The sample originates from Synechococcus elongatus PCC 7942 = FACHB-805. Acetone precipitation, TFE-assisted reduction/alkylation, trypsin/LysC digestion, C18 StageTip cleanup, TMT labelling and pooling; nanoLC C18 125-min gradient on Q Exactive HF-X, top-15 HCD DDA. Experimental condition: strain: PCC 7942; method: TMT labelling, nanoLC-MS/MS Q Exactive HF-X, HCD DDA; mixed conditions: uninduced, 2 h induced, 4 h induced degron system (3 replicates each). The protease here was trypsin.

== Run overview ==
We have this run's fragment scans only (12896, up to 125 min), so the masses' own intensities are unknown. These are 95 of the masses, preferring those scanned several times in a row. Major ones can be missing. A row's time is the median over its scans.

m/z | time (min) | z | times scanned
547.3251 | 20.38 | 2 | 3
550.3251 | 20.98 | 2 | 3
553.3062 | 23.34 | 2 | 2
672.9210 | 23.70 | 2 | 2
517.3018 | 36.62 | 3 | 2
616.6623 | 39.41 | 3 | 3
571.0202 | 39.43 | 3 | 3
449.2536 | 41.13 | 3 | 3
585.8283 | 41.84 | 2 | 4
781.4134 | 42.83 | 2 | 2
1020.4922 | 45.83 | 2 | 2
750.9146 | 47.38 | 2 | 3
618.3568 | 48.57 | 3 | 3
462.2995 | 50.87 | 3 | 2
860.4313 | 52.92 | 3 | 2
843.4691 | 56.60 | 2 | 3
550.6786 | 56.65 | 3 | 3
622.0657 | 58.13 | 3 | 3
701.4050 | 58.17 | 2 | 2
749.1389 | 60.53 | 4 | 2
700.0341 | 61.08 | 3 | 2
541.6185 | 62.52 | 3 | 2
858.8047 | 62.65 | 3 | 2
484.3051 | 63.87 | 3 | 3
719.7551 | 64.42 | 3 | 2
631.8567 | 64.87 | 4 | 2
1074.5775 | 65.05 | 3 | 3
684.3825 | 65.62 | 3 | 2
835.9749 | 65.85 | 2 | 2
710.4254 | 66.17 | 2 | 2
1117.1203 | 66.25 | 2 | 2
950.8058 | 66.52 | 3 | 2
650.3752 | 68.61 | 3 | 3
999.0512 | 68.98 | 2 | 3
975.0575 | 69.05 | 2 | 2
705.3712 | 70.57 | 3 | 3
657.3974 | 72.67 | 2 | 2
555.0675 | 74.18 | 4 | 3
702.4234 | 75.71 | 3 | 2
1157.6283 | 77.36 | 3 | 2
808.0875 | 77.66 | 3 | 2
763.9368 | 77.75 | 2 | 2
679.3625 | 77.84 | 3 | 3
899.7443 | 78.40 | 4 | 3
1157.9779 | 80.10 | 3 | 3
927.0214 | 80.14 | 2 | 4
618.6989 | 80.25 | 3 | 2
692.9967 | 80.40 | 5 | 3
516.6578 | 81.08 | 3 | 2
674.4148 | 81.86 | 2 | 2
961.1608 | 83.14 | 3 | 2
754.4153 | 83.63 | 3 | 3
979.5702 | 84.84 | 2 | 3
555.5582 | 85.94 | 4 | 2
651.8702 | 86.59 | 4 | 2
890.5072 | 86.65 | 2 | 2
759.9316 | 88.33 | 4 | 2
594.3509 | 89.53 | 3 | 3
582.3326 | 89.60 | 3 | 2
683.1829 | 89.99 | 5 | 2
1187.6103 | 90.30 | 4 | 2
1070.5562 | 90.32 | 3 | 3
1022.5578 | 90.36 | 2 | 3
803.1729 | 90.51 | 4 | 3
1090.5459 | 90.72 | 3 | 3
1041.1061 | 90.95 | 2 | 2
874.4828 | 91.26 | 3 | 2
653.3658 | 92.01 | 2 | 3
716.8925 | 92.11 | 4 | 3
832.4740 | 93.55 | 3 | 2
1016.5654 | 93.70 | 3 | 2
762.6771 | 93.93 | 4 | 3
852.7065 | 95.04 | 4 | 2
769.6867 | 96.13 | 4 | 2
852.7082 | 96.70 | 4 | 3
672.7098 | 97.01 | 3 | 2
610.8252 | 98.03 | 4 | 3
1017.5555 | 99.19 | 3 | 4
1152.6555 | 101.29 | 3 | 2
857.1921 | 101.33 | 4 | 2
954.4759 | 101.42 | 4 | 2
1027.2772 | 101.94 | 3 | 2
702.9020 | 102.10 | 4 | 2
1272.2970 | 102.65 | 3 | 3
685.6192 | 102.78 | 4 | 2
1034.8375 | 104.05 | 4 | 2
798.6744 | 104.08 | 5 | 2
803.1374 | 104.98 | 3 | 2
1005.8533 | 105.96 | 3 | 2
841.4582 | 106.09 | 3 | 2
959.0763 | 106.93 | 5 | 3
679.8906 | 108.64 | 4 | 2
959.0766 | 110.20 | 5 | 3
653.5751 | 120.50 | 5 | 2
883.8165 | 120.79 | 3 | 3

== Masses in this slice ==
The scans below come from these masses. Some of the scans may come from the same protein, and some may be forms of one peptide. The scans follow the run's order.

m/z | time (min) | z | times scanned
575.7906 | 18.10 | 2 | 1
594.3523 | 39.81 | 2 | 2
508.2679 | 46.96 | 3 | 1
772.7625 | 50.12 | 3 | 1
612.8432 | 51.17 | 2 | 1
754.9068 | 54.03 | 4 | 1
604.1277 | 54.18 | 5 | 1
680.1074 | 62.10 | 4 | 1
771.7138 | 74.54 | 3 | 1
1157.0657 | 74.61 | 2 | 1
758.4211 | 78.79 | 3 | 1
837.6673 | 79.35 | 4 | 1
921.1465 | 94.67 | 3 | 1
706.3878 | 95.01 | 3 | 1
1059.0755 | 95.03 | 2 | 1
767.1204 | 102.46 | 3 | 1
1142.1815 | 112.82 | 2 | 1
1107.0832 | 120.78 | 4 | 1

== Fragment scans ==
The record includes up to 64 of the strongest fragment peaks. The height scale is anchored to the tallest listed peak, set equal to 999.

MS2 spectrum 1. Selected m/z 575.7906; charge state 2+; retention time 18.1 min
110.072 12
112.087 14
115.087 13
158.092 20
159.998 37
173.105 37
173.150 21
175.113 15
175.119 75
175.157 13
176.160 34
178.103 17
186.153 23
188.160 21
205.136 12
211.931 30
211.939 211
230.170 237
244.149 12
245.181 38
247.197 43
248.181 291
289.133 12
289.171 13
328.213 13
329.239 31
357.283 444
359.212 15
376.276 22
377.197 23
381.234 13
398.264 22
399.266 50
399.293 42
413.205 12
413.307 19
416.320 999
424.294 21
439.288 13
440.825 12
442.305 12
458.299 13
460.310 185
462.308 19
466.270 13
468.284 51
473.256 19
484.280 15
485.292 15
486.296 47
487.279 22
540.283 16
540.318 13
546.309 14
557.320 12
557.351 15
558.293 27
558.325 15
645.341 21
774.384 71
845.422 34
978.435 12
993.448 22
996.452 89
Peak labels: [(175.12, "y(1) +R"), (377.20, "y(3) +AM"), (359.21, "b(1) +[+229.1629]-E"), (473.26, "b(2) +N"), (645.34, "b(4) +TA"), (774.38, "b(5) +E"), (845.42, "b(6) +A"), (158.09, "y(1)-NH3"), (289.13, "y(2)-NH3"), (546.31, "a(3)"), (112.09, "Imm-R-NH3"), (230.17, "intact tag")]
Hits:
  [+229.1629]-ENTAEAMR (prob. 0.90)
From: chorismate mutase (Synpcc7942_1915, Q31LX4)

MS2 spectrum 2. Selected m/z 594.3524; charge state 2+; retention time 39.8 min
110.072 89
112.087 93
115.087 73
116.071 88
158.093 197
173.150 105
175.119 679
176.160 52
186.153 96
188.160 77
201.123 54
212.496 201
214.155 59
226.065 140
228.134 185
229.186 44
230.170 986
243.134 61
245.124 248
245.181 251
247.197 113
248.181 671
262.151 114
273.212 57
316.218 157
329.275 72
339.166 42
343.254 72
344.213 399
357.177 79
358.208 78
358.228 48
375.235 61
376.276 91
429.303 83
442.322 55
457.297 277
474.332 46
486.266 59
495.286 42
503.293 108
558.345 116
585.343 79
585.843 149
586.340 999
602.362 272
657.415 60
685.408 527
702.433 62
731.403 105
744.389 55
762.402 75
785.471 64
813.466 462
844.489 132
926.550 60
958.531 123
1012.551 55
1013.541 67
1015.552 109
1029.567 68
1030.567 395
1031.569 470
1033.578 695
Peak labels: [(175.12, "y(1) +R"), (262.15, "y(2) +S"), (375.24, "y(3) +I"), (503.29, "y(4) +Q"), (602.36, "y(5) +V"), (731.40, "y(6) +E"), (844.49, "y(7) +L"), (344.21, "b(1) +[+229.1629]-N"), (457.30, "b(2) +L"), (586.34, "b(3) +E"), (685.41, "b(4) +V"), (813.47, "b(5) +Q"), (926.55, "b(6) +I"), (158.09, "y(1)-NH3"), (245.12, "y(2)-NH3"), (358.21, "y(3)-NH3"), (486.27, "y(4)-NH3"), (316.22, "a(1)"), (429.30, "a(2)"), (558.35, "a(3)"), (657.42, "a(4)"), (785.47, "a(5)"), (585.34, "precursor-H2O^2"), (585.84, "precursor-NH3^2"), (201.12, "internal IS"), (228.13, "internal VQ"), (243.13, "internal LE"), (339.17, "internal EVQ-H2O"), (357.18, "internal EVQ"), (112.09, "Imm-R-NH3"), (230.17, "intact tag")]
Hits:
  [+229.1629]-NLEVQISR (prob. 0.99)
From: HAD-superfamily phosphatase subfamily IIIA (Synpcc7942_2396, Q31KJ3)

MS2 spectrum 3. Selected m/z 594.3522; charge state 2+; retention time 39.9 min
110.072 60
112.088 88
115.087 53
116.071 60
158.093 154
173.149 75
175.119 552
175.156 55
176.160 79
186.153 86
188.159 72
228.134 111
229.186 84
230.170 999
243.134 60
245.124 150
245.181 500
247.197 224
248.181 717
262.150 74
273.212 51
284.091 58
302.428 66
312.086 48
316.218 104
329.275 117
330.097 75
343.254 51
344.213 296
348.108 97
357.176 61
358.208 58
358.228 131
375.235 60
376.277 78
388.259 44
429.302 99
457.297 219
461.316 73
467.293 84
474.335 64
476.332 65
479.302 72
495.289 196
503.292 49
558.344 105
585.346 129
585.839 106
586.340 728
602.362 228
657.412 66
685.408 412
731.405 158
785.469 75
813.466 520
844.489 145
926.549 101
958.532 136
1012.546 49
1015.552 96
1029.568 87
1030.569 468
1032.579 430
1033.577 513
Same precursor as scan 2 and at about the same time. The peaks in common include scan 2's b(6), y(1), y(2), y(3), y(4), y(5), y(6) and y(7).
Peak labels: [(175.12, "y(1) +R"), (262.15, "y(2) +S"), (375.24, "y(3) +I"), (503.29, "y(4) +Q"), (602.36, "y(5) +V"), (731.41, "y(6) +E"), (844.49, "y(7) +L"), (344.21, "b(1) +[+229.1629]-N"), (457.30, "b(2) +L"), (586.34, "b(3) +E"), (685.41, "b(4) +V"), (813.47, "b(5) +Q"), (926.55, "b(6) +I"), (158.09, "y(1)-NH3"), (245.12, "y(2)-NH3"), (358.21, "y(3)-NH3"), (316.22, "a(1)"), (429.30, "a(2)"), (558.34, "a(3)"), (657.41, "a(4)"), (785.47, "a(5)"), (585.35, "precursor-H2O^2"), (585.84, "precursor-NH3^2"), (357.18, "internal EVQ"), (112.09, "Imm-R-NH3"), (230.17, "intact tag")]
Hits:
  [+229.1629]-NLEVQISR (prob. 0.99)
From: HAD-superfamily phosphatase subfamily IIIA (Synpcc7942_2396, Q31KJ3)

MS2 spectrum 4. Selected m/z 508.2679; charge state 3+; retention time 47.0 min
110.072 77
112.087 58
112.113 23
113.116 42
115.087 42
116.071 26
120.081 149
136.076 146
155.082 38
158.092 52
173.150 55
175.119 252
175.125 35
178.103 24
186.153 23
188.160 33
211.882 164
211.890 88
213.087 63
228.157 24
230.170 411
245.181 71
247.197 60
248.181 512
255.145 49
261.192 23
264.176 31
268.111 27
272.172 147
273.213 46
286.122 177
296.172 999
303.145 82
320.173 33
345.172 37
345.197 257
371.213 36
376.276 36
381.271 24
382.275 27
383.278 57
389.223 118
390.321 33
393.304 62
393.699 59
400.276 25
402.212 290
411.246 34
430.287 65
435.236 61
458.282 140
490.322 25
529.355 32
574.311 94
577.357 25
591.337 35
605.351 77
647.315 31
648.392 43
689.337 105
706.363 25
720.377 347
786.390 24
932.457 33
Peak labels: [(175.12, "y(1) +R"), (272.17, "y(2) +P"), (591.34, "y(4) +YR"), (296.17, "y(4)^2"), (706.36, "y(5) +D"), (402.21, "y(6)^2 +P"), (345.20, "b(1) +[+229.1629]-D"), (458.28, "b(2) +I"), (605.35, "b(3) +F"), (720.38, "b(4) +D"), (932.46, "b(6) +PD"), (158.09, "y(1)-NH3"), (255.15, "y(2)-NH3"), (411.25, "y(3)-NH3"), (574.31, "y(4)-NH3"), (689.34, "y(5)-NH3"), (345.17, "y(5)-NH3^2"), (786.39, "y(6)-NH3"), (393.70, "y(6)-NH3^2"), (430.29, "a(2)"), (577.36, "a(3)"), (213.09, "internal DP"), (320.17, "internal YR"), (112.09, "Imm-R-NH3"), (120.08, "Imm-F"), (136.08, "Imm-Y"), (230.17, "intact tag")]
Hits:
  [+229.1629]-DIFDPDYRPR (prob. 0.99)
From: Uncharacterized protein syc1184_c (syc1184_c, P08442)

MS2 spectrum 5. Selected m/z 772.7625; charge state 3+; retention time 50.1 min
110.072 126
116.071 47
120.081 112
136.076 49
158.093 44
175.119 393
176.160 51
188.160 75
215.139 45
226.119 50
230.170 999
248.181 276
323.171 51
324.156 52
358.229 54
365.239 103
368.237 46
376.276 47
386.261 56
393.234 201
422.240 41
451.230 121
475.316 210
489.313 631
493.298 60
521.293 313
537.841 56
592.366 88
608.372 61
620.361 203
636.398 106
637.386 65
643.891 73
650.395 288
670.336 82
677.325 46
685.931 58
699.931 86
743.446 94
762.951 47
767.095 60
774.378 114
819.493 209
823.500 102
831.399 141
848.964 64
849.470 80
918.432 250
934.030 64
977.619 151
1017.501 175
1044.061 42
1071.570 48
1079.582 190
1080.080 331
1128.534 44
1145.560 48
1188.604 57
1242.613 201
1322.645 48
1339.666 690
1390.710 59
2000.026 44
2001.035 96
Peak labels: [(175.12, "y(1) +R"), (451.23, "y(3) +FE"), (226.12, "y(3)^2"), (677.33, "y(5) +PE"), (774.38, "y(6) +P"), (831.40, "y(7) +G"), (918.43, "y(8) +S"), (1017.50, "y(9) +V"), (1145.56, "y(10) +Q"), (1242.61, "y(11) +P"), (1339.67, "y(12) +P"), (670.34, "y(12)^2"), (848.96, "y(13)^2 +K[+229.1629]"), (393.23, "b(1) +[+229.1629]-Y"), (521.29, "b(2) +Q"), (620.36, "b(3) +V"), (977.62, "b(4) +K[+229.1629]"), (489.31, "b(4)^2"), (537.84, "b(5)^2 +P"), (650.40, "b(7)^2 +PQ"), (699.93, "b(8)^2 +V"), (743.45, "b(9)^2 +S"), (158.09, "y(1)-NH3"), (1128.53, "y(10)-NH3"), (1322.65, "y(12)-NH3"), (762.95, "b(10)-H2O^2"), (365.24, "a(1)"), (493.30, "a(2)"), (592.37, "a(3)"), (767.10, "precursor-NH3^3"), (323.17, "internal PPQ"), (324.16, "internal PPE"), (422.24, "internal PPQV"), (120.08, "Imm-F"), (136.08, "Imm-Y"), (230.17, "intact tag"), (849.47, "y(13)^2 13C")]
Hits:
  [+229.1629]-YQVK[+229.1629]PPQVSGPPEFER (prob. 0.99)
From: MAPEG family protein (Synpcc7942_0421, Q31R66)

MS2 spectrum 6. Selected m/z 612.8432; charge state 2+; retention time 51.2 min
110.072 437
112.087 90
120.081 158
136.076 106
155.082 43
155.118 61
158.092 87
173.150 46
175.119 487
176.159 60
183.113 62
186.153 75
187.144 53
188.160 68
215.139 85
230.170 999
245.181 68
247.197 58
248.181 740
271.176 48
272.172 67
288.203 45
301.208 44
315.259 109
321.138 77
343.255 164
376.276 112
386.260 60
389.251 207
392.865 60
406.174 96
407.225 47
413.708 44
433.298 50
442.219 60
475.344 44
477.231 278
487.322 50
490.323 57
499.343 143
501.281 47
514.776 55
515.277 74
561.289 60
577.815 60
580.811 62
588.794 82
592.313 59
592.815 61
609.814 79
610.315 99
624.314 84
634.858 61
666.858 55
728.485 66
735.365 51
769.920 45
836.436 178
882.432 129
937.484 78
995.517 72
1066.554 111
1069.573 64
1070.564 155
Peak labels: [(175.12, "y(1) +R"), (288.20, "y(2) +L"), (389.25, "y(3) +T"), (735.37, "y(7)"), (882.43, "y(8) +F"), (343.26, "b(1) +[+229.1629]-L"), (490.32, "b(2) +F"), (836.44, "b(6)"), (937.48, "b(7) +T"), (158.09, "y(1)-NH3"), (271.18, "y(2)-NH3"), (315.26, "a(1)"), (112.09, "Imm-R-NH3"), (120.08, "Imm-F"), (230.17, "intact tag")]
Hits:
  [+229.1629]-LFGSSDTLR (prob. 0.99)
From: Uncharacterized protein syc1184_c (syc1184_c, P08442)

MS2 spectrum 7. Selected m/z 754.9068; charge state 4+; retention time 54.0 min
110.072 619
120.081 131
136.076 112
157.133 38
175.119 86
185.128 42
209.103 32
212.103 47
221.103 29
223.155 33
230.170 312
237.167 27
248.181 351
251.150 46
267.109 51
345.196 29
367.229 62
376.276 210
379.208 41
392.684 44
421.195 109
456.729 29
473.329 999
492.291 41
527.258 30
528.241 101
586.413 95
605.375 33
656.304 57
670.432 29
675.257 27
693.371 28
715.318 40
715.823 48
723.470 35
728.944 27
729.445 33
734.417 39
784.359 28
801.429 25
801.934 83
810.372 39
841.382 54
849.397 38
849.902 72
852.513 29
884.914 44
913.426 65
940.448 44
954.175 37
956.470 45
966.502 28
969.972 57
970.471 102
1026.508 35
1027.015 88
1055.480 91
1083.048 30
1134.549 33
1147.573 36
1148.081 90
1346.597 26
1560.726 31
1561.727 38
Peak labels: [(376.28, "y(1) +K[+229.1629]"), (473.33, "y(2) +P"), (237.17, "y(2)^2"), (586.41, "y(3) +L"), (723.47, "y(4) +H"), (852.51, "y(5) +E"), (728.94, "y(11)^2"), (367.23, "b(1) +[+229.1629]-H"), (527.26, "b(2) +C[+57.0215]"), (656.30, "b(3) +E"), (784.36, "b(4) +Q"), (392.68, "b(4)^2"), (841.38, "b(5) +G"), (421.20, "b(5)^2"), (940.45, "b(6) +V"), (1055.48, "b(7) +D"), (528.24, "b(7)^2"), (1346.60, "b(9) +YQ"), (1560.73, "b(11) +TI"), (849.40, "b(12)^2 +H"), (884.91, "b(13)^2 +A"), (913.43, "b(14)^2 +G"), (969.97, "b(15)^2 +L"), (1026.51, "b(16)^2 +L"), (1083.05, "b(17)^2 +I"), (1147.57, "b(18)^2 +E"), (715.32, "b(10)-H2O^2"), (209.10, "internal HA"), (223.16, "internal IH-CO"), (251.15, "internal IH"), (267.11, "internal EH"), (379.21, "internal IHAG"), (110.07, "Imm-H"), (136.08, "Imm-Y"), (230.17, "intact tag"), (715.82, "b(10)-H2O^2 13C"), (729.45, "y(11)^2 13C"), (849.90, "b(12)^2 13C"), (970.47, "b(15)^2 13C"), (1148.08, "b(18)^2 13C"), (1561.73, "b(11) 13C")]
Hits:
  [+229.1629]-HC[+57.0215]EQGVDYQTIHAGLLIEHLPK[+229.1629] (prob. 0.99)
From: Phosphomethylpyrimidine synthase (thiC, Q31P93)

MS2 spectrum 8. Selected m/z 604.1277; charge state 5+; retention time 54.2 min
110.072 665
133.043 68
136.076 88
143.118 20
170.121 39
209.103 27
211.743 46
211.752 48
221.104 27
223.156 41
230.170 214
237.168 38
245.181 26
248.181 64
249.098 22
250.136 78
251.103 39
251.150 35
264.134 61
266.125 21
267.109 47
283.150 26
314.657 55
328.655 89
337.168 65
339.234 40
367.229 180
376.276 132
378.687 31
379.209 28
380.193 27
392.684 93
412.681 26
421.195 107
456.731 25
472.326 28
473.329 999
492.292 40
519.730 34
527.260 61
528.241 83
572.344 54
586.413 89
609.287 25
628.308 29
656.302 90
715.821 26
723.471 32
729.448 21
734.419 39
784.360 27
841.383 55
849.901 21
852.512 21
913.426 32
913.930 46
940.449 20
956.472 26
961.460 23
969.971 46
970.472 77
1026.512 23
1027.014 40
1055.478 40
The same neutral mass as scan 7, in a different charge state and at about the same time. Recurring here: scan 7's b(15)^2, b(16)^2, y(1), y(2), y(2)^2, y(3), y(4) and y(5).
Peak labels: [(376.28, "y(1) +K[+229.1629]"), (473.33, "y(2) +P"), (237.17, "y(2)^2"), (586.41, "y(3) +L"), (723.47, "y(4) +H"), (852.51, "y(5) +E"), (367.23, "b(1) +[+229.1629]-H"), (527.26, "b(2) +C[+57.0215]"), (264.13, "b(2)^2"), (656.30, "b(3) +E"), (328.66, "b(3)^2"), (784.36, "b(4) +Q"), (392.68, "b(4)^2"), (841.38, "b(5) +G"), (421.20, "b(5)^2"), (940.45, "b(6) +V"), (1055.48, "b(7) +D"), (528.24, "b(7)^2"), (913.43, "b(14)^2"), (609.29, "b(14)^3"), (969.97, "b(15)^2 +L"), (1026.51, "b(16)^2 +L"), (412.68, "b(5)-NH3^2"), (519.73, "b(7)-NH3^2"), (715.82, "b(10)-NH3^2"), (961.46, "b(15)-NH3^2"), (339.23, "a(1)"), (628.31, "a(3)"), (209.10, "internal HA"), (223.16, "internal IH-CO"), (249.10, "internal EH-H2O"), (251.15, "internal IH"), (266.13, "internal HAG"), (267.11, "internal EH"), (379.21, "internal IHAG"), (380.19, "internal IEH"), (110.07, "Imm-H"), (133.04, "Imm-C(cam)"), (136.08, "Imm-Y"), (230.17, "intact tag"), (913.93, "b(14)^2 13C"), (970.47, "b(15)^2 13C"), (1027.01, "b(16)^2 13C")]
Hits:
  [+229.1629]-HC[+57.0215]EQGVDYQTIHAGLLIEHLPK[+229.1629] (prob. 0.99)
From: Phosphomethylpyrimidine synthase (thiC, Q31P93)

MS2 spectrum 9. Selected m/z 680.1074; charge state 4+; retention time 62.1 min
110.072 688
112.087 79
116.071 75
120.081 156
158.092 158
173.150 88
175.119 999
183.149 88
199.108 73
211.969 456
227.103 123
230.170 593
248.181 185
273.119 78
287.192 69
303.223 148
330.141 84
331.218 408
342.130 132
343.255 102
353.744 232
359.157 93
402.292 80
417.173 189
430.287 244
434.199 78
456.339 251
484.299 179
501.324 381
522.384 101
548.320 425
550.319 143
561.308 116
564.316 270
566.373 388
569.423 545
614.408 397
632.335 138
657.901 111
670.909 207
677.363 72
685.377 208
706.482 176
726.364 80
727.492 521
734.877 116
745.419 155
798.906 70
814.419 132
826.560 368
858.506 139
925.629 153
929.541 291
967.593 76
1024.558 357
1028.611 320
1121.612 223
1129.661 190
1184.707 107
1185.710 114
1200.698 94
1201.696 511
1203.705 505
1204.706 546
Peak labels: [(175.12, "y(1) +R"), (548.32, "y(4) +PYL"), (685.38, "y(5) +H"), (814.42, "y(6) +E"), (1024.56, "y(8) +PI"), (1121.61, "y(9) +P"), (561.31, "y(9)^2"), (343.26, "b(1) +[+229.1629]-L"), (456.34, "b(2) +L"), (569.42, "b(3) +L"), (706.48, "b(4) +H"), (353.74, "b(4)^2"), (967.59, "b(6) +FN"), (484.30, "b(6)^2"), (564.32, "b(7)^2 +C[+57.0215]"), (677.36, "b(9)^2 +PE"), (734.88, "b(10)^2 +D"), (798.91, "b(11)^2 +Q"), (158.09, "y(1)-NH3"), (726.36, "b(10)-NH3^2"), (342.13, "internal PED"), (110.07, "Imm-H"), (112.09, "Imm-R-NH3"), (120.08, "Imm-F"), (230.17, "intact tag")]
Hits:
  [+229.1629]-LLLHFNC[+57.0215]PEDQPPIEHPYLR (prob. 0.99)
From: chorismate mutase (Synpcc7942_1915, Q31LX4)
Likely also present: [+229.1629]-TVALLVVSGDR, 2+, precursor 679.91. Ions: b(2) 430.29, y(4) 434.20, b(3) 501.32, b(4) 614.41, y(6) 632.34, b(5) 727.49, y(7) 745.42, b(6) 826.56, y(8) 858.51, b(7) 925.63, y(9) 929.54, y(10) 1028.61, b(10) 1184.71

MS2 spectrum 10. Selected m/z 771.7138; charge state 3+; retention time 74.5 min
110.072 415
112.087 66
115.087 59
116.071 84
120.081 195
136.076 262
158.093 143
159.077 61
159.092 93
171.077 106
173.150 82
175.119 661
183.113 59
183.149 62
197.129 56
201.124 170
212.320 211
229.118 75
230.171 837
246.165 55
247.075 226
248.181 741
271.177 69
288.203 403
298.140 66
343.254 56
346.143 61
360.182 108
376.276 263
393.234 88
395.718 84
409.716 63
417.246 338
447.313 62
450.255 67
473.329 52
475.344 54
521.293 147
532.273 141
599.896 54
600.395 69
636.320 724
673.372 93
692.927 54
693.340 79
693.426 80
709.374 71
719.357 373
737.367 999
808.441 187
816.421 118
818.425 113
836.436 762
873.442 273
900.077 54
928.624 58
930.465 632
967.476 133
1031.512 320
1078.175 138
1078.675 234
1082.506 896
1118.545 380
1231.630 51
Peak labels: [(175.12, "y(1) +R"), (288.20, "y(2) +I"), (417.25, "y(3) +E"), (532.27, "y(4) +D"), (816.42, "y(7) +GNL"), (873.44, "y(8) +G"), (930.47, "y(9) +G"), (1031.51, "y(10) +T"), (1118.55, "y(11) +S"), (1231.63, "y(12) +L"), (393.23, "b(1) +[+229.1629]-Y"), (450.26, "b(2) +G"), (521.29, "b(3) +A"), (636.32, "b(4) +D"), (737.37, "b(5) +T"), (836.44, "b(6) +V"), (967.48, "b(7) +M"), (1082.51, "b(8) +D"), (158.09, "y(1)-NH3"), (271.18, "y(2)-NH3"), (719.36, "b(5)-H2O"), (818.43, "b(6)-H2O"), (709.37, "a(5)"), (808.44, "a(6)"), (159.08, "internal TG"), (183.11, "internal TV-H2O"), (201.12, "internal TV"), (229.12, "internal DL"), (247.08, "internal MD"), (346.14, "internal VMD"), (112.09, "Imm-R-NH3"), (136.08, "Imm-Y"), (230.17, "intact tag")]
Hits:
  [+229.1629]-YGADTVMDLSTGGGNLDEIR (prob. 0.99)
From: Phosphomethylpyrimidine synthase (thiC, Q31P93)

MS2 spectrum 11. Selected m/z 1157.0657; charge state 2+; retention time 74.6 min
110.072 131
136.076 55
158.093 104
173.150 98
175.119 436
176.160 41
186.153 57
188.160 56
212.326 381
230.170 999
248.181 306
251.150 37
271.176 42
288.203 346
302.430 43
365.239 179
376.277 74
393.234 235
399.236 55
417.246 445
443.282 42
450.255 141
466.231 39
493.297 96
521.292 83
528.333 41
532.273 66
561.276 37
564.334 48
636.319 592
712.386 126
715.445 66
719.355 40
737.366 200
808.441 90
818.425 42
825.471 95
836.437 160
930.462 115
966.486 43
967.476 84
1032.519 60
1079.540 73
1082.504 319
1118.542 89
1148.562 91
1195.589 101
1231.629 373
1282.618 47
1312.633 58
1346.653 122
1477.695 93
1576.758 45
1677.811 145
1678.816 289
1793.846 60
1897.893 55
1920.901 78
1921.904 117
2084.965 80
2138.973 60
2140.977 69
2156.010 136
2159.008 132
The same neutral mass as scan 10, at another charge and at about the same time. The peaks in common include that scan's b(8), y(1), y(2), y(3), y(4), y(9), y(11) and y(12).
Peak labels: [(175.12, "y(1) +R"), (288.20, "y(2) +I"), (417.25, "y(3) +E"), (532.27, "y(4) +D"), (930.46, "y(9)"), (1118.54, "y(11) +ST"), (1231.63, "y(12) +L"), (1346.65, "y(13) +D"), (1477.70, "y(14) +M"), (1576.76, "y(15) +V"), (1677.81, "y(16) +T"), (1920.90, "y(19) +GAD"), (393.23, "b(1) +[+229.1629]-Y"), (450.26, "b(2) +G"), (521.29, "b(3) +A"), (636.32, "b(4) +D"), (737.37, "b(5) +T"), (836.44, "b(6) +V"), (967.48, "b(7) +M"), (1082.50, "b(8) +D"), (1195.59, "b(9) +L"), (1282.62, "b(10) +S"), (158.09, "y(1)-NH3"), (271.18, "y(2)-NH3"), (399.24, "y(3)-H2O"), (719.36, "b(5)-H2O"), (818.43, "b(6)-H2O"), (365.24, "a(1)"), (493.30, "a(3)"), (808.44, "a(6)"), (1148.56, "precursor-NH3^2"), (136.08, "Imm-Y"), (230.17, "intact tag"), (1678.82, "y(16) 13C"), (1921.90, "y(19) 13C")]
Hits:
  [+229.1629]-YGADTVMDLSTGGGNLDEIR (prob. 0.99)
From: Phosphomethylpyrimidine synthase (thiC, Q31P93)

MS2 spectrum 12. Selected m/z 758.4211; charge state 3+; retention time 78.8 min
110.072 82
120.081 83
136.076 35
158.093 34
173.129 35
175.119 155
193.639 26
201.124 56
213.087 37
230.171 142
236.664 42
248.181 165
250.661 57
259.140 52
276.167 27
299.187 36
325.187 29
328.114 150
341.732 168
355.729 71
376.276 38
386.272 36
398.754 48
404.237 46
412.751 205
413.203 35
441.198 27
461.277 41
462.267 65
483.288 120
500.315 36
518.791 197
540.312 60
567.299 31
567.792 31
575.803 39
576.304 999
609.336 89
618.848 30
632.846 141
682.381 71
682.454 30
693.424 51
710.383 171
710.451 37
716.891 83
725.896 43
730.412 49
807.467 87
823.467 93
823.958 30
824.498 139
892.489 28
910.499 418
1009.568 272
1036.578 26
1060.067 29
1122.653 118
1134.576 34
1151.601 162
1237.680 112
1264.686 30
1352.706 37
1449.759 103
Peak labels: [(175.12, "y(1) +R"), (276.17, "y(2) +T"), (462.27, "y(4) +SV"), (609.34, "y(5) +F"), (710.38, "y(6) +T"), (823.47, "y(7) +L"), (910.50, "y(8) +S"), (1009.57, "y(9) +V"), (1122.65, "y(10) +I"), (1237.68, "y(11) +D"), (1352.71, "y(12) +D"), (1449.76, "y(13) +P"), (386.27, "b(1) +[+229.1629]-R"), (193.64, "b(1)^2"), (500.32, "b(2) +N"), (250.66, "b(2)^2"), (299.19, "b(3)^2 +P"), (710.45, "b(4) +L"), (355.73, "b(4)^2"), (824.50, "b(5) +N"), (412.75, "b(5)^2"), (461.28, "b(6)^2 +P"), (1036.58, "b(7) +D"), (518.79, "b(7)^2"), (1151.60, "b(8) +D"), (576.30, "b(8)^2"), (1264.69, "b(9) +I"), (632.85, "b(9)^2"), (682.38, "b(10)^2 +V"), (725.90, "b(11)^2 +S"), (158.09, "y(1)-NH3"), (259.14, "y(2)-NH3"), (892.49, "y(8)-H2O"), (483.29, "b(2)-NH3"), (693.42, "b(4)-NH3"), (807.47, "b(5)-NH3"), (404.24, "b(5)-NH3^2"), (1134.58, "b(8)-NH3"), (567.30, "b(8)-H2O^2"), (567.79, "b(8)-NH3^2"), (716.89, "b(11)-H2O^2"), (823.96, "b(13)-H2O^2"), (682.45, "a(4)"), (173.13, "internal SL-CO"), (201.12, "internal SL"), (213.09, "internal PD"), (325.19, "internal NPL"), (328.11, "internal PDD"), (441.20, "internal PDDI"), (120.08, "Imm-F"), (230.17, "intact tag")]
Hits:
  [+229.1629]-RNPLNPDDIVSLTFSVTR (prob. 0.99)
From: chorismate mutase (Synpcc7942_1915, Q31LX4)

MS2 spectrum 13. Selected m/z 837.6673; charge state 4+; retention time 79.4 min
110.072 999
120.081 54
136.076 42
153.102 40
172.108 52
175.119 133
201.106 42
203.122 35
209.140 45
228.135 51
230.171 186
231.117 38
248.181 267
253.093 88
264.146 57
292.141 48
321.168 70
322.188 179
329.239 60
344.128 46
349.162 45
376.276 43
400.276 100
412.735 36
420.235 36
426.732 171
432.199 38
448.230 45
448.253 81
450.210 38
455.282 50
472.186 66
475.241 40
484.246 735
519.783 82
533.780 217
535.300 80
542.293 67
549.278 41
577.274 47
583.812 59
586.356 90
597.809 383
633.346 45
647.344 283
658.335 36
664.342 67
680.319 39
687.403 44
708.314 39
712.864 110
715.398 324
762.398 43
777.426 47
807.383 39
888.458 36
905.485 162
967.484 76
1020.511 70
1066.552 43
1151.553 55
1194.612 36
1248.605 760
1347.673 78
Peak labels: [(175.12, "y(1) +R"), (535.30, "y(4) +FNV"), (664.34, "y(5) +E"), (777.43, "y(6) +I"), (905.49, "y(7) +Q"), (1020.51, "y(8) +D"), (1151.55, "y(9) +M"), (1248.61, "y(10) +P"), (1347.67, "y(11) +V"), (329.24, "b(1) +[+229.1629]-V"), (400.28, "b(2) +A"), (586.36, "b(3) +W"), (715.40, "b(4) +E"), (426.73, "b(5)^2 +H"), (967.48, "b(6) +D"), (484.25, "b(6)^2"), (1066.55, "b(7) +V"), (533.78, "b(7)^2"), (1194.61, "b(8) +Q"), (597.81, "b(8)^2"), (647.34, "b(9)^2 +V"), (712.86, "b(10)^2 +M"), (762.40, "b(11)^2 +V"), (888.46, "y(7)-NH3"), (475.24, "b(6)-H2O^2"), (687.40, "a(4)"), (203.12, "internal VM-CO"), (228.14, "internal VQ"), (231.12, "internal VM"), (253.09, "internal HD"), (292.14, "internal PGH"), (344.13, "internal PMD"), (349.16, "internal GPGH"), (472.19, "internal PMDQ"), (110.07, "Imm-H"), (120.08, "Imm-F"), (230.17, "intact tag")]
Hits:
  [+229.1629]-VAWEHDVQVMVEGPGHVPMDQIEFNVR (prob. 0.99)
From: Phosphomethylpyrimidine synthase (thiC, Q31P93)

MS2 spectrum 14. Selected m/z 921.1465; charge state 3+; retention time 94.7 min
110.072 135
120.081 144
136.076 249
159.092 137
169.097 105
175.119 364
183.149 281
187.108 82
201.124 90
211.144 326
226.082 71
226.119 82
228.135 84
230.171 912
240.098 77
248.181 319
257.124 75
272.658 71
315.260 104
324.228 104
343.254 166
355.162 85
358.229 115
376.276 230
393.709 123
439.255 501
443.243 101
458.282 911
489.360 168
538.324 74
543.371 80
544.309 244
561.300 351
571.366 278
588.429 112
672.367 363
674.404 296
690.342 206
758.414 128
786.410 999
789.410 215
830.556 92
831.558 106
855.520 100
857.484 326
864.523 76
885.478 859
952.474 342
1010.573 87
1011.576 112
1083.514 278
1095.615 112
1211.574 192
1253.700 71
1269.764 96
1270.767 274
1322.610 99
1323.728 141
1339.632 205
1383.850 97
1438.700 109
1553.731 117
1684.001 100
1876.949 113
Peak labels: [(175.12, "y(1) +R"), (561.30, "y(5)"), (690.34, "y(6) +E"), (789.41, "y(7) +V"), (952.47, "y(8) +Y"), (1083.51, "y(9) +M"), (1211.57, "y(10) +Q"), (1339.63, "y(11) +Q"), (1438.70, "y(12) +V"), (1553.73, "y(13) +D"), (1876.95, "y(16) +PLL"), (358.23, "b(2) +[+229.1629]-AG"), (544.31, "b(3) +W"), (672.37, "b(4) +Q"), (786.41, "b(5) +N"), (885.48, "b(6) +V"), (1095.62, "b(8) +PL"), (1323.73, "b(10) +LD"), (1322.61, "y(11)-NH3"), (758.41, "a(5)"), (857.48, "a(6)"), (183.15, "internal PL-CO"), (201.12, "internal SL"), (211.14, "internal PL"), (228.14, "internal VQ"), (257.12, "internal QQ"), (324.23, "internal PLL"), (439.26, "internal PLLD"), (538.32, "internal PLLDV"), (136.08, "Imm-Y"), (159.09, "Imm-W"), (230.17, "intact tag")]
Hits:
  [+229.1629]-AGWQNVPLLDVQQMYVEGSLER (prob. 0.99)
From: chorismate mutase (Synpcc7942_1915, Q31LX4)
Likely also present: [+229.1629]-LDLPAGVDIEVK[+229.1629]L, 2+, precursor 920.56. Ions: b(2) 458.28, y(2) 489.36, b(3) 571.37, y(3) 588.43, y(5) 830.56, b(8) 1010.57, y(10) 1269.76

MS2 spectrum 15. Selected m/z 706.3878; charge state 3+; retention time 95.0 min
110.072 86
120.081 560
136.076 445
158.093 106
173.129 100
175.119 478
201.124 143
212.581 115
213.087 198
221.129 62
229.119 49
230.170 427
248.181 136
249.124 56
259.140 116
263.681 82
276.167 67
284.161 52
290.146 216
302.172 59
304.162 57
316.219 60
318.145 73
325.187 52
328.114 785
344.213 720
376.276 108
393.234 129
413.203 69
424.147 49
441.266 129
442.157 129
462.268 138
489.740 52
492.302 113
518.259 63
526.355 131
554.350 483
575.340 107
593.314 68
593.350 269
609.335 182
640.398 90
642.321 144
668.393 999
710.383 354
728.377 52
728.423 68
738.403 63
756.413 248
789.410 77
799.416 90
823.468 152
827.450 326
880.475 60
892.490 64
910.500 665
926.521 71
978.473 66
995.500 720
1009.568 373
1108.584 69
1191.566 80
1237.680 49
Relative to scan 12, the neutral mass is about 156.10 Da lighter. Shared peaks include that scan's y(2), y(4), y(5), y(6), y(7), y(8), y(9) and y(11). Moved by the same mass: that scan's b(2) to 344.21 (b(1) here), b(4) to 554.35 (b(3) here), b(5) to 668.39 (b(4) here), b(7) to 880.48 (b(6) here), b(8) to 995.50 (b(7) here).
Peak labels: [(175.12, "y(1) +R"), (276.17, "y(2) +T"), (462.27, "y(4) +SV"), (609.34, "y(5) +F"), (710.38, "y(6) +T"), (823.47, "y(7) +L"), (910.50, "y(8) +S"), (1009.57, "y(9) +V"), (1237.68, "y(11) +DI"), (344.21, "b(1) +[+229.1629]-N"), (441.27, "b(2) +P"), (554.35, "b(3) +L"), (668.39, "b(4) +N"), (880.48, "b(6) +PD"), (995.50, "b(7) +D"), (1108.58, "b(8) +I"), (158.09, "y(1)-NH3"), (259.14, "y(2)-NH3"), (892.49, "y(8)-H2O"), (978.47, "b(7)-NH3"), (316.22, "a(1)"), (526.36, "a(3)"), (640.40, "a(4)"), (173.13, "internal SL-CO"), (201.12, "internal SL"), (213.09, "internal PD"), (221.13, "internal TF-CO"), (229.12, "internal DI"), (249.12, "internal TF"), (284.16, "internal SLT-H2O"), (302.17, "internal SLT"), (325.19, "internal PLN"), (328.11, "internal PDD"), (442.16, "internal NPDD"), (120.08, "Imm-F"), (230.17, "intact tag")]
Hits:
  [+229.1629]-NPLNPDDIVSLTFSVTR (prob. 0.99)
From: chorismate mutase (Synpcc7942_1915, Q31LX4)

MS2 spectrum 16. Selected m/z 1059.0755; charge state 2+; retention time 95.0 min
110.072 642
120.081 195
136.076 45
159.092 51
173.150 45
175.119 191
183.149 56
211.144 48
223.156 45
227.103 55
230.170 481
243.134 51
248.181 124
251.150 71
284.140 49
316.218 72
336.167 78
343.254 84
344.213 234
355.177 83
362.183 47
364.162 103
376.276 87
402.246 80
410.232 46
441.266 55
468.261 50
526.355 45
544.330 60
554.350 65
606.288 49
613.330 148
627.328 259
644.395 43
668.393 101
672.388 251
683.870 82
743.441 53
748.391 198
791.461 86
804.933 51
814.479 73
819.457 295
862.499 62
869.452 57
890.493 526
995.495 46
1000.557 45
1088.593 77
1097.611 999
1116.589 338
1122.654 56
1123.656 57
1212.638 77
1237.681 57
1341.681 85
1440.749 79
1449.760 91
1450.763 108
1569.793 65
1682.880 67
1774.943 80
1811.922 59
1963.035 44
The same neutral mass as scan 15, at another charge and at about the same time. Shared peaks include that scan's b(1), b(2), b(3), b(4), b(7), y(1) and y(11).
Peak labels: [(175.12, "y(1) +R"), (1122.65, "y(10)"), (1237.68, "y(11) +D"), (1449.76, "y(13) +PD"), (344.21, "b(1) +[+229.1629]-N"), (441.27, "b(2) +P"), (554.35, "b(3) +L"), (668.39, "b(4) +N"), (995.50, "b(7) +PDD"), (316.22, "a(1)"), (526.36, "a(3)"), (120.08, "Imm-F"), (230.17, "intact tag"), (1123.66, "y(10) 13C"), (1450.76, "y(13) 13C")]
Hits:
  [+229.1629]-NPLNPDDIVSLTFSVTR (prob. 0.90)
From: chorismate mutase (Synpcc7942_1915, Q31LX4)
Likely also present: [+229.1629]-LSNQFAPEHLELEVEDPWALVEQVR, 3+, precursor 1059.89. Ions: y(3) 402.25, b(3) 544.33, b(4) 672.39, y(6) 743.44, y(7) 814.48, b(5) 819.46, b(6) 890.49, y(8) 1000.56, y(9) 1097.61, b(8) 1116.59, y(10) 1212.64, y(11) 1341.68, y(12) 1440.75, y(13) 1569.79, y(14) 1682.88, y(15) 1811.92

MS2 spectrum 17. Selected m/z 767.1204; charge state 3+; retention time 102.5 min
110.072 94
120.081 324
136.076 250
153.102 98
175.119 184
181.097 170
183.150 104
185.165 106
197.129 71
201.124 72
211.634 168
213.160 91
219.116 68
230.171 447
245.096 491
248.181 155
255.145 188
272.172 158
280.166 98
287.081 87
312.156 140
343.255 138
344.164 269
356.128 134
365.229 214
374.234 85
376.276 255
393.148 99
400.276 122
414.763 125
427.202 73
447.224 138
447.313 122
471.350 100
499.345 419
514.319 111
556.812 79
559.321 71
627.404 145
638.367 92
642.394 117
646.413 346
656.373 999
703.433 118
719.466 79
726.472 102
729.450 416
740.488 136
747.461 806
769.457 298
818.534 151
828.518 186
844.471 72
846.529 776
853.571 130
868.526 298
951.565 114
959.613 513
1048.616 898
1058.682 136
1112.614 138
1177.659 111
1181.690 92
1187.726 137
Peak labels: [(175.12, "y(1) +R"), (272.17, "y(2) +P"), (559.32, "y(5) +SSL"), (280.17, "y(5)^2"), (656.37, "y(6) +P"), (769.46, "y(7) +L"), (868.53, "y(8) +V"), (1112.61, "y(10) +PM[+15.9949]"), (556.81, "y(10)^2"), (343.26, "b(1) +[+229.1629]-L"), (400.28, "b(2) +G"), (499.35, "b(3) +V"), (646.41, "b(4) +F"), (747.46, "b(5) +T"), (846.53, "b(6) +V"), (959.61, "b(7) +L"), (1058.68, "b(8) +V"), (1187.73, "b(9) +E"), (255.15, "y(2)-NH3"), (638.37, "y(6)-H2O"), (951.57, "y(9)-CH4SO"), (1048.62, "y(10)-CH4SO"), (1177.66, "y(11)-CH4SO"), (729.45, "b(5)-H2O"), (828.52, "b(6)-H2O"), (471.35, "a(3)"), (719.47, "a(5)"), (818.53, "a(6)"), (185.17, "internal VL-CO"), (201.12, "internal TV"), (213.16, "internal VL"), (245.10, "internal PM[+15.9949]"), (344.16, "internal PM[+15.9949]V"), (120.08, "Imm-F"), (230.17, "intact tag")]
Hits:
  [+229.1629]-LGVFTVLVEPM[+15.9949]VLPSSLPR (prob. 0.99)
From: HAD-superfamily phosphatase subfamily IIIA (Synpcc7942_2396, Q31KJ3)

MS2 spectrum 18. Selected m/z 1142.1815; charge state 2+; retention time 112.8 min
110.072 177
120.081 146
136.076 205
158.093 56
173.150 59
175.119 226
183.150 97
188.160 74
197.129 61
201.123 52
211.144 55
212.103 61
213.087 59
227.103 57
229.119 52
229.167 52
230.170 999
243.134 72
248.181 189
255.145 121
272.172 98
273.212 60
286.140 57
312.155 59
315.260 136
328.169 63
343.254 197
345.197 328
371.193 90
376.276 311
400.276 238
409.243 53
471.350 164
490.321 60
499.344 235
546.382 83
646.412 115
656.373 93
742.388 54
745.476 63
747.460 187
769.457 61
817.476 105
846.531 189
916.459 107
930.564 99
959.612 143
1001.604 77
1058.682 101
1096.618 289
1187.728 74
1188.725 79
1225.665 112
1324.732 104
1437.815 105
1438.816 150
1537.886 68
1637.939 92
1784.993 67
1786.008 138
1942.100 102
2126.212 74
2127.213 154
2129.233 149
Compared with scan 17, this peptide measures about 15.99 Da lighter. Recurring here: scan 17's b(6), b(7), b(8), b(9), y(1), y(2), y(6) and y(7). Shifted by that mass: scan 17's y(10) to 1096.62.
Peak labels: [(175.12, "y(1) +R"), (272.17, "y(2) +P"), (656.37, "y(6)"), (769.46, "y(7) +L"), (1096.62, "y(10) +PMV"), (1225.67, "y(11) +E"), (1324.73, "y(12) +V"), (1437.82, "y(13) +L"), (1637.94, "y(15) +TV"), (1784.99, "y(16) +F"), (343.25, "b(1) +[+229.1629]-L"), (400.28, "b(2) +G"), (499.34, "b(3) +V"), (646.41, "b(4) +F"), (747.46, "b(5) +T"), (846.53, "b(6) +V"), (959.61, "b(7) +L"), (1058.68, "b(8) +V"), (1187.73, "b(9) +E"), (158.09, "y(1)-NH3"), (255.15, "y(2)-NH3"), (315.26, "a(1)"), (471.35, "a(3)"), (183.15, "internal LP-CO"), (201.12, "internal TV"), (211.14, "internal LP"), (227.10, "internal EP"), (229.12, "internal VE"), (328.17, "internal PMV"), (120.08, "Imm-F"), (230.17, "intact tag"), (1188.73, "b(9) 13C"), (1438.82, "y(13) 13C"), (1786.01, "y(16) 13C")]
Hits:
  [+229.1629]-LGVFTVLVEPMVLPSSLPR (prob. 0.90)
From: HAD-superfamily phosphatase subfamily IIIA (Synpcc7942_2396, Q31KJ3)

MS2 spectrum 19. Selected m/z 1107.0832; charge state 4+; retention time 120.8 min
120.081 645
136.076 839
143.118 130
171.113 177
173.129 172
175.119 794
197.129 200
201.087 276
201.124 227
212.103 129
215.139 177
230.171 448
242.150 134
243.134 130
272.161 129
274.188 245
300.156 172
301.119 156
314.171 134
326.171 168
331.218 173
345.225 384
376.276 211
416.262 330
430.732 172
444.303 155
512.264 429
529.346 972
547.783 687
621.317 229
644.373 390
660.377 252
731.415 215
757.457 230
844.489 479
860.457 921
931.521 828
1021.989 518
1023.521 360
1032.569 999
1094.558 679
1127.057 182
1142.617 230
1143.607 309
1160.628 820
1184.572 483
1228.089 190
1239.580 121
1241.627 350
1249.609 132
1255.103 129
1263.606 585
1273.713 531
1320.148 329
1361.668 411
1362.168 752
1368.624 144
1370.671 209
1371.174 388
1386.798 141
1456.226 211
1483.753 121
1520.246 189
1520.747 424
Peak labels: [(175.12, "y(1) +R"), (274.19, "y(2) +V"), (345.23, "y(3) +A"), (416.26, "y(4) +A"), (529.35, "y(5) +L"), (644.37, "y(6) +D"), (757.46, "y(7) +L"), (844.49, "y(8) +S"), (931.52, "y(9) +S"), (1032.57, "y(10) +T"), (1160.63, "y(11) +Q"), (1273.71, "y(12) +L"), (1386.80, "y(13) +L"), (331.22, "b(1) +[+229.1629]-T"), (444.30, "b(2) +L"), (660.38, "b(4) +SE"), (731.42, "b(5) +A"), (860.46, "b(6) +E"), (1023.52, "b(7) +Y"), (1094.56, "b(8) +A"), (1241.63, "b(9) +F"), (1483.75, "b(11) +LE"), (1021.99, "b(15)^2"), (1127.06, "b(17)^2 +PL"), (1184.57, "b(18)^2 +D"), (1228.09, "b(19)^2 +S"), (1263.61, "b(20)^2 +A"), (1320.15, "b(21)^2 +L"), (1370.67, "b(22)^2 +T"), (1520.25, "b(25)^2 +VAE"), (1142.62, "y(11)-H2O"), (1143.61, "y(11)-NH3"), (1255.10, "b(20)-NH3^2"), (1361.67, "b(22)-H2O^2"), (1362.17, "b(22)-NH3^2"), (143.12, "internal VA-CO"), (171.11, "internal VA"), (173.13, "internal LS-CO"), (197.13, "internal LT-H2O"), (201.09, "internal EA"), (201.12, "internal LS"), (215.14, "internal LT"), (242.15, "internal LQ"), (243.13, "internal LE"), (272.16, "internal SAL"), (300.16, "internal VAE"), (314.17, "internal AEL"), (326.17, "internal PLD"), (120.08, "Imm-F"), (136.08, "Imm-Y"), (230.17, "intact tag"), (1371.17, "b(22)^2 13C"), (1520.75, "b(25)^2 13C")]
Hits:
  [+229.1629]-TLSEAEYAFLEQC[+57.0215]DRPLDSALTVAELLQTSSLDLAAVR (prob. 0.90)
From: Uncharacterized protein syc1184_c (syc1184_c, P08442)

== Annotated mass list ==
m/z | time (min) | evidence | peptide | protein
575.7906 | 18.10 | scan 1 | [+229.1629]-ENTAEAMR | chorismate mutase (Q31LX4)
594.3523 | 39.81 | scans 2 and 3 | [+229.1629]-NLEVQISR | HAD-superfamily phosphatase subfamily IIIA (Q31KJ3)
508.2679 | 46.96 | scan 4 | [+229.1629]-DIFDPDYRPR | syc1184_c
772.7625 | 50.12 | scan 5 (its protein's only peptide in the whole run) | [+229.1629]-YQVK[+229.1629]PPQVSGPPEFER | MAPEG family protein (Q31R66) (rests on one peptide)
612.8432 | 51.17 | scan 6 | [+229.1629]-LFGSSDTLR | syc1184_c
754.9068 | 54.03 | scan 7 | [+229.1629]-HC[+57.0215]EQGVDYQTIHAGLLIEHLPK[+229.1629] | thiC
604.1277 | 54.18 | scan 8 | [+229.1629]-HC[+57.0215]EQGVDYQTIHAGLLIEHLPK[+229.1629] | thiC
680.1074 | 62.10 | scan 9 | [+229.1629]-LLLHFNC[+57.0215]PEDQPPIEHPYLR | chorismate mutase (Q31LX4)
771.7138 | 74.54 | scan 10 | [+229.1629]-YGADTVMDLSTGGGNLDEIR | thiC
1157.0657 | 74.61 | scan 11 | [+229.1629]-YGADTVMDLSTGGGNLDEIR | thiC
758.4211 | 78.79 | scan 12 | [+229.1629]-RNPLNPDDIVSLTFSVTR | chorismate mutase (Q31LX4)
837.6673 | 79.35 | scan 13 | [+229.1629]-VAWEHDVQVMVEGPGHVPMDQIEFNVR | thiC
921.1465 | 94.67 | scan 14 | [+229.1629]-AGWQNVPLLDVQQMYVEGSLER | chorismate mutase (Q31LX4)
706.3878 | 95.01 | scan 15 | [+229.1629]-NPLNPDDIVSLTFSVTR | chorismate mutase (Q31LX4)
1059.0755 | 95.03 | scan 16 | [+229.1629]-NPLNPDDIVSLTFSVTR | chorismate mutase (Q31LX4)
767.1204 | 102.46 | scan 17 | [+229.1629]-LGVFTVLVEPM[+15.9949]VLPSSLPR | HAD-superfamily phosphatase subfamily IIIA (Q31KJ3)
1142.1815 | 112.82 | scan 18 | [+229.1629]-LGVFTVLVEPMVLPSSLPR | HAD-superfamily phosphatase subfamily IIIA (Q31KJ3)
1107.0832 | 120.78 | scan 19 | [+229.1629]-TLSEAEYAFLEQC[+57.0215]DRPLDSALTVAELLQTSSLDLAAVR | syc1184_c

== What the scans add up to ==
- Scans 1, 9, 12, 14, 15 and 16: 5 peptides of chorismate mutase (Synpcc7942_1915, Q31LX4). These scans cover residues 16-23, 36-53, 68-89 and 93-112 of its 130 residues.
- Scans 2, 3, 17 and 18: 2 peptides of HAD-superfamily phosphatase subfamily IIIA (Synpcc7942_2396, Q31KJ3). These scans cover residues 132-150 and 156-163 of its 183 residues.
- Scans 4, 6 and 19: 3 peptides of Uncharacterized protein syc1184_c (syc1184_c, P08442). These scans cover residues 284-292 and 355-402 of its 417 residues.
- Scans 7, 8, 10, 11 and 13: 3 peptides of Phosphomethylpyrimidine synthase (thiC, Q31P93). These scans cover residues 103-122, 164-185 and 264-290 of its 456 residues.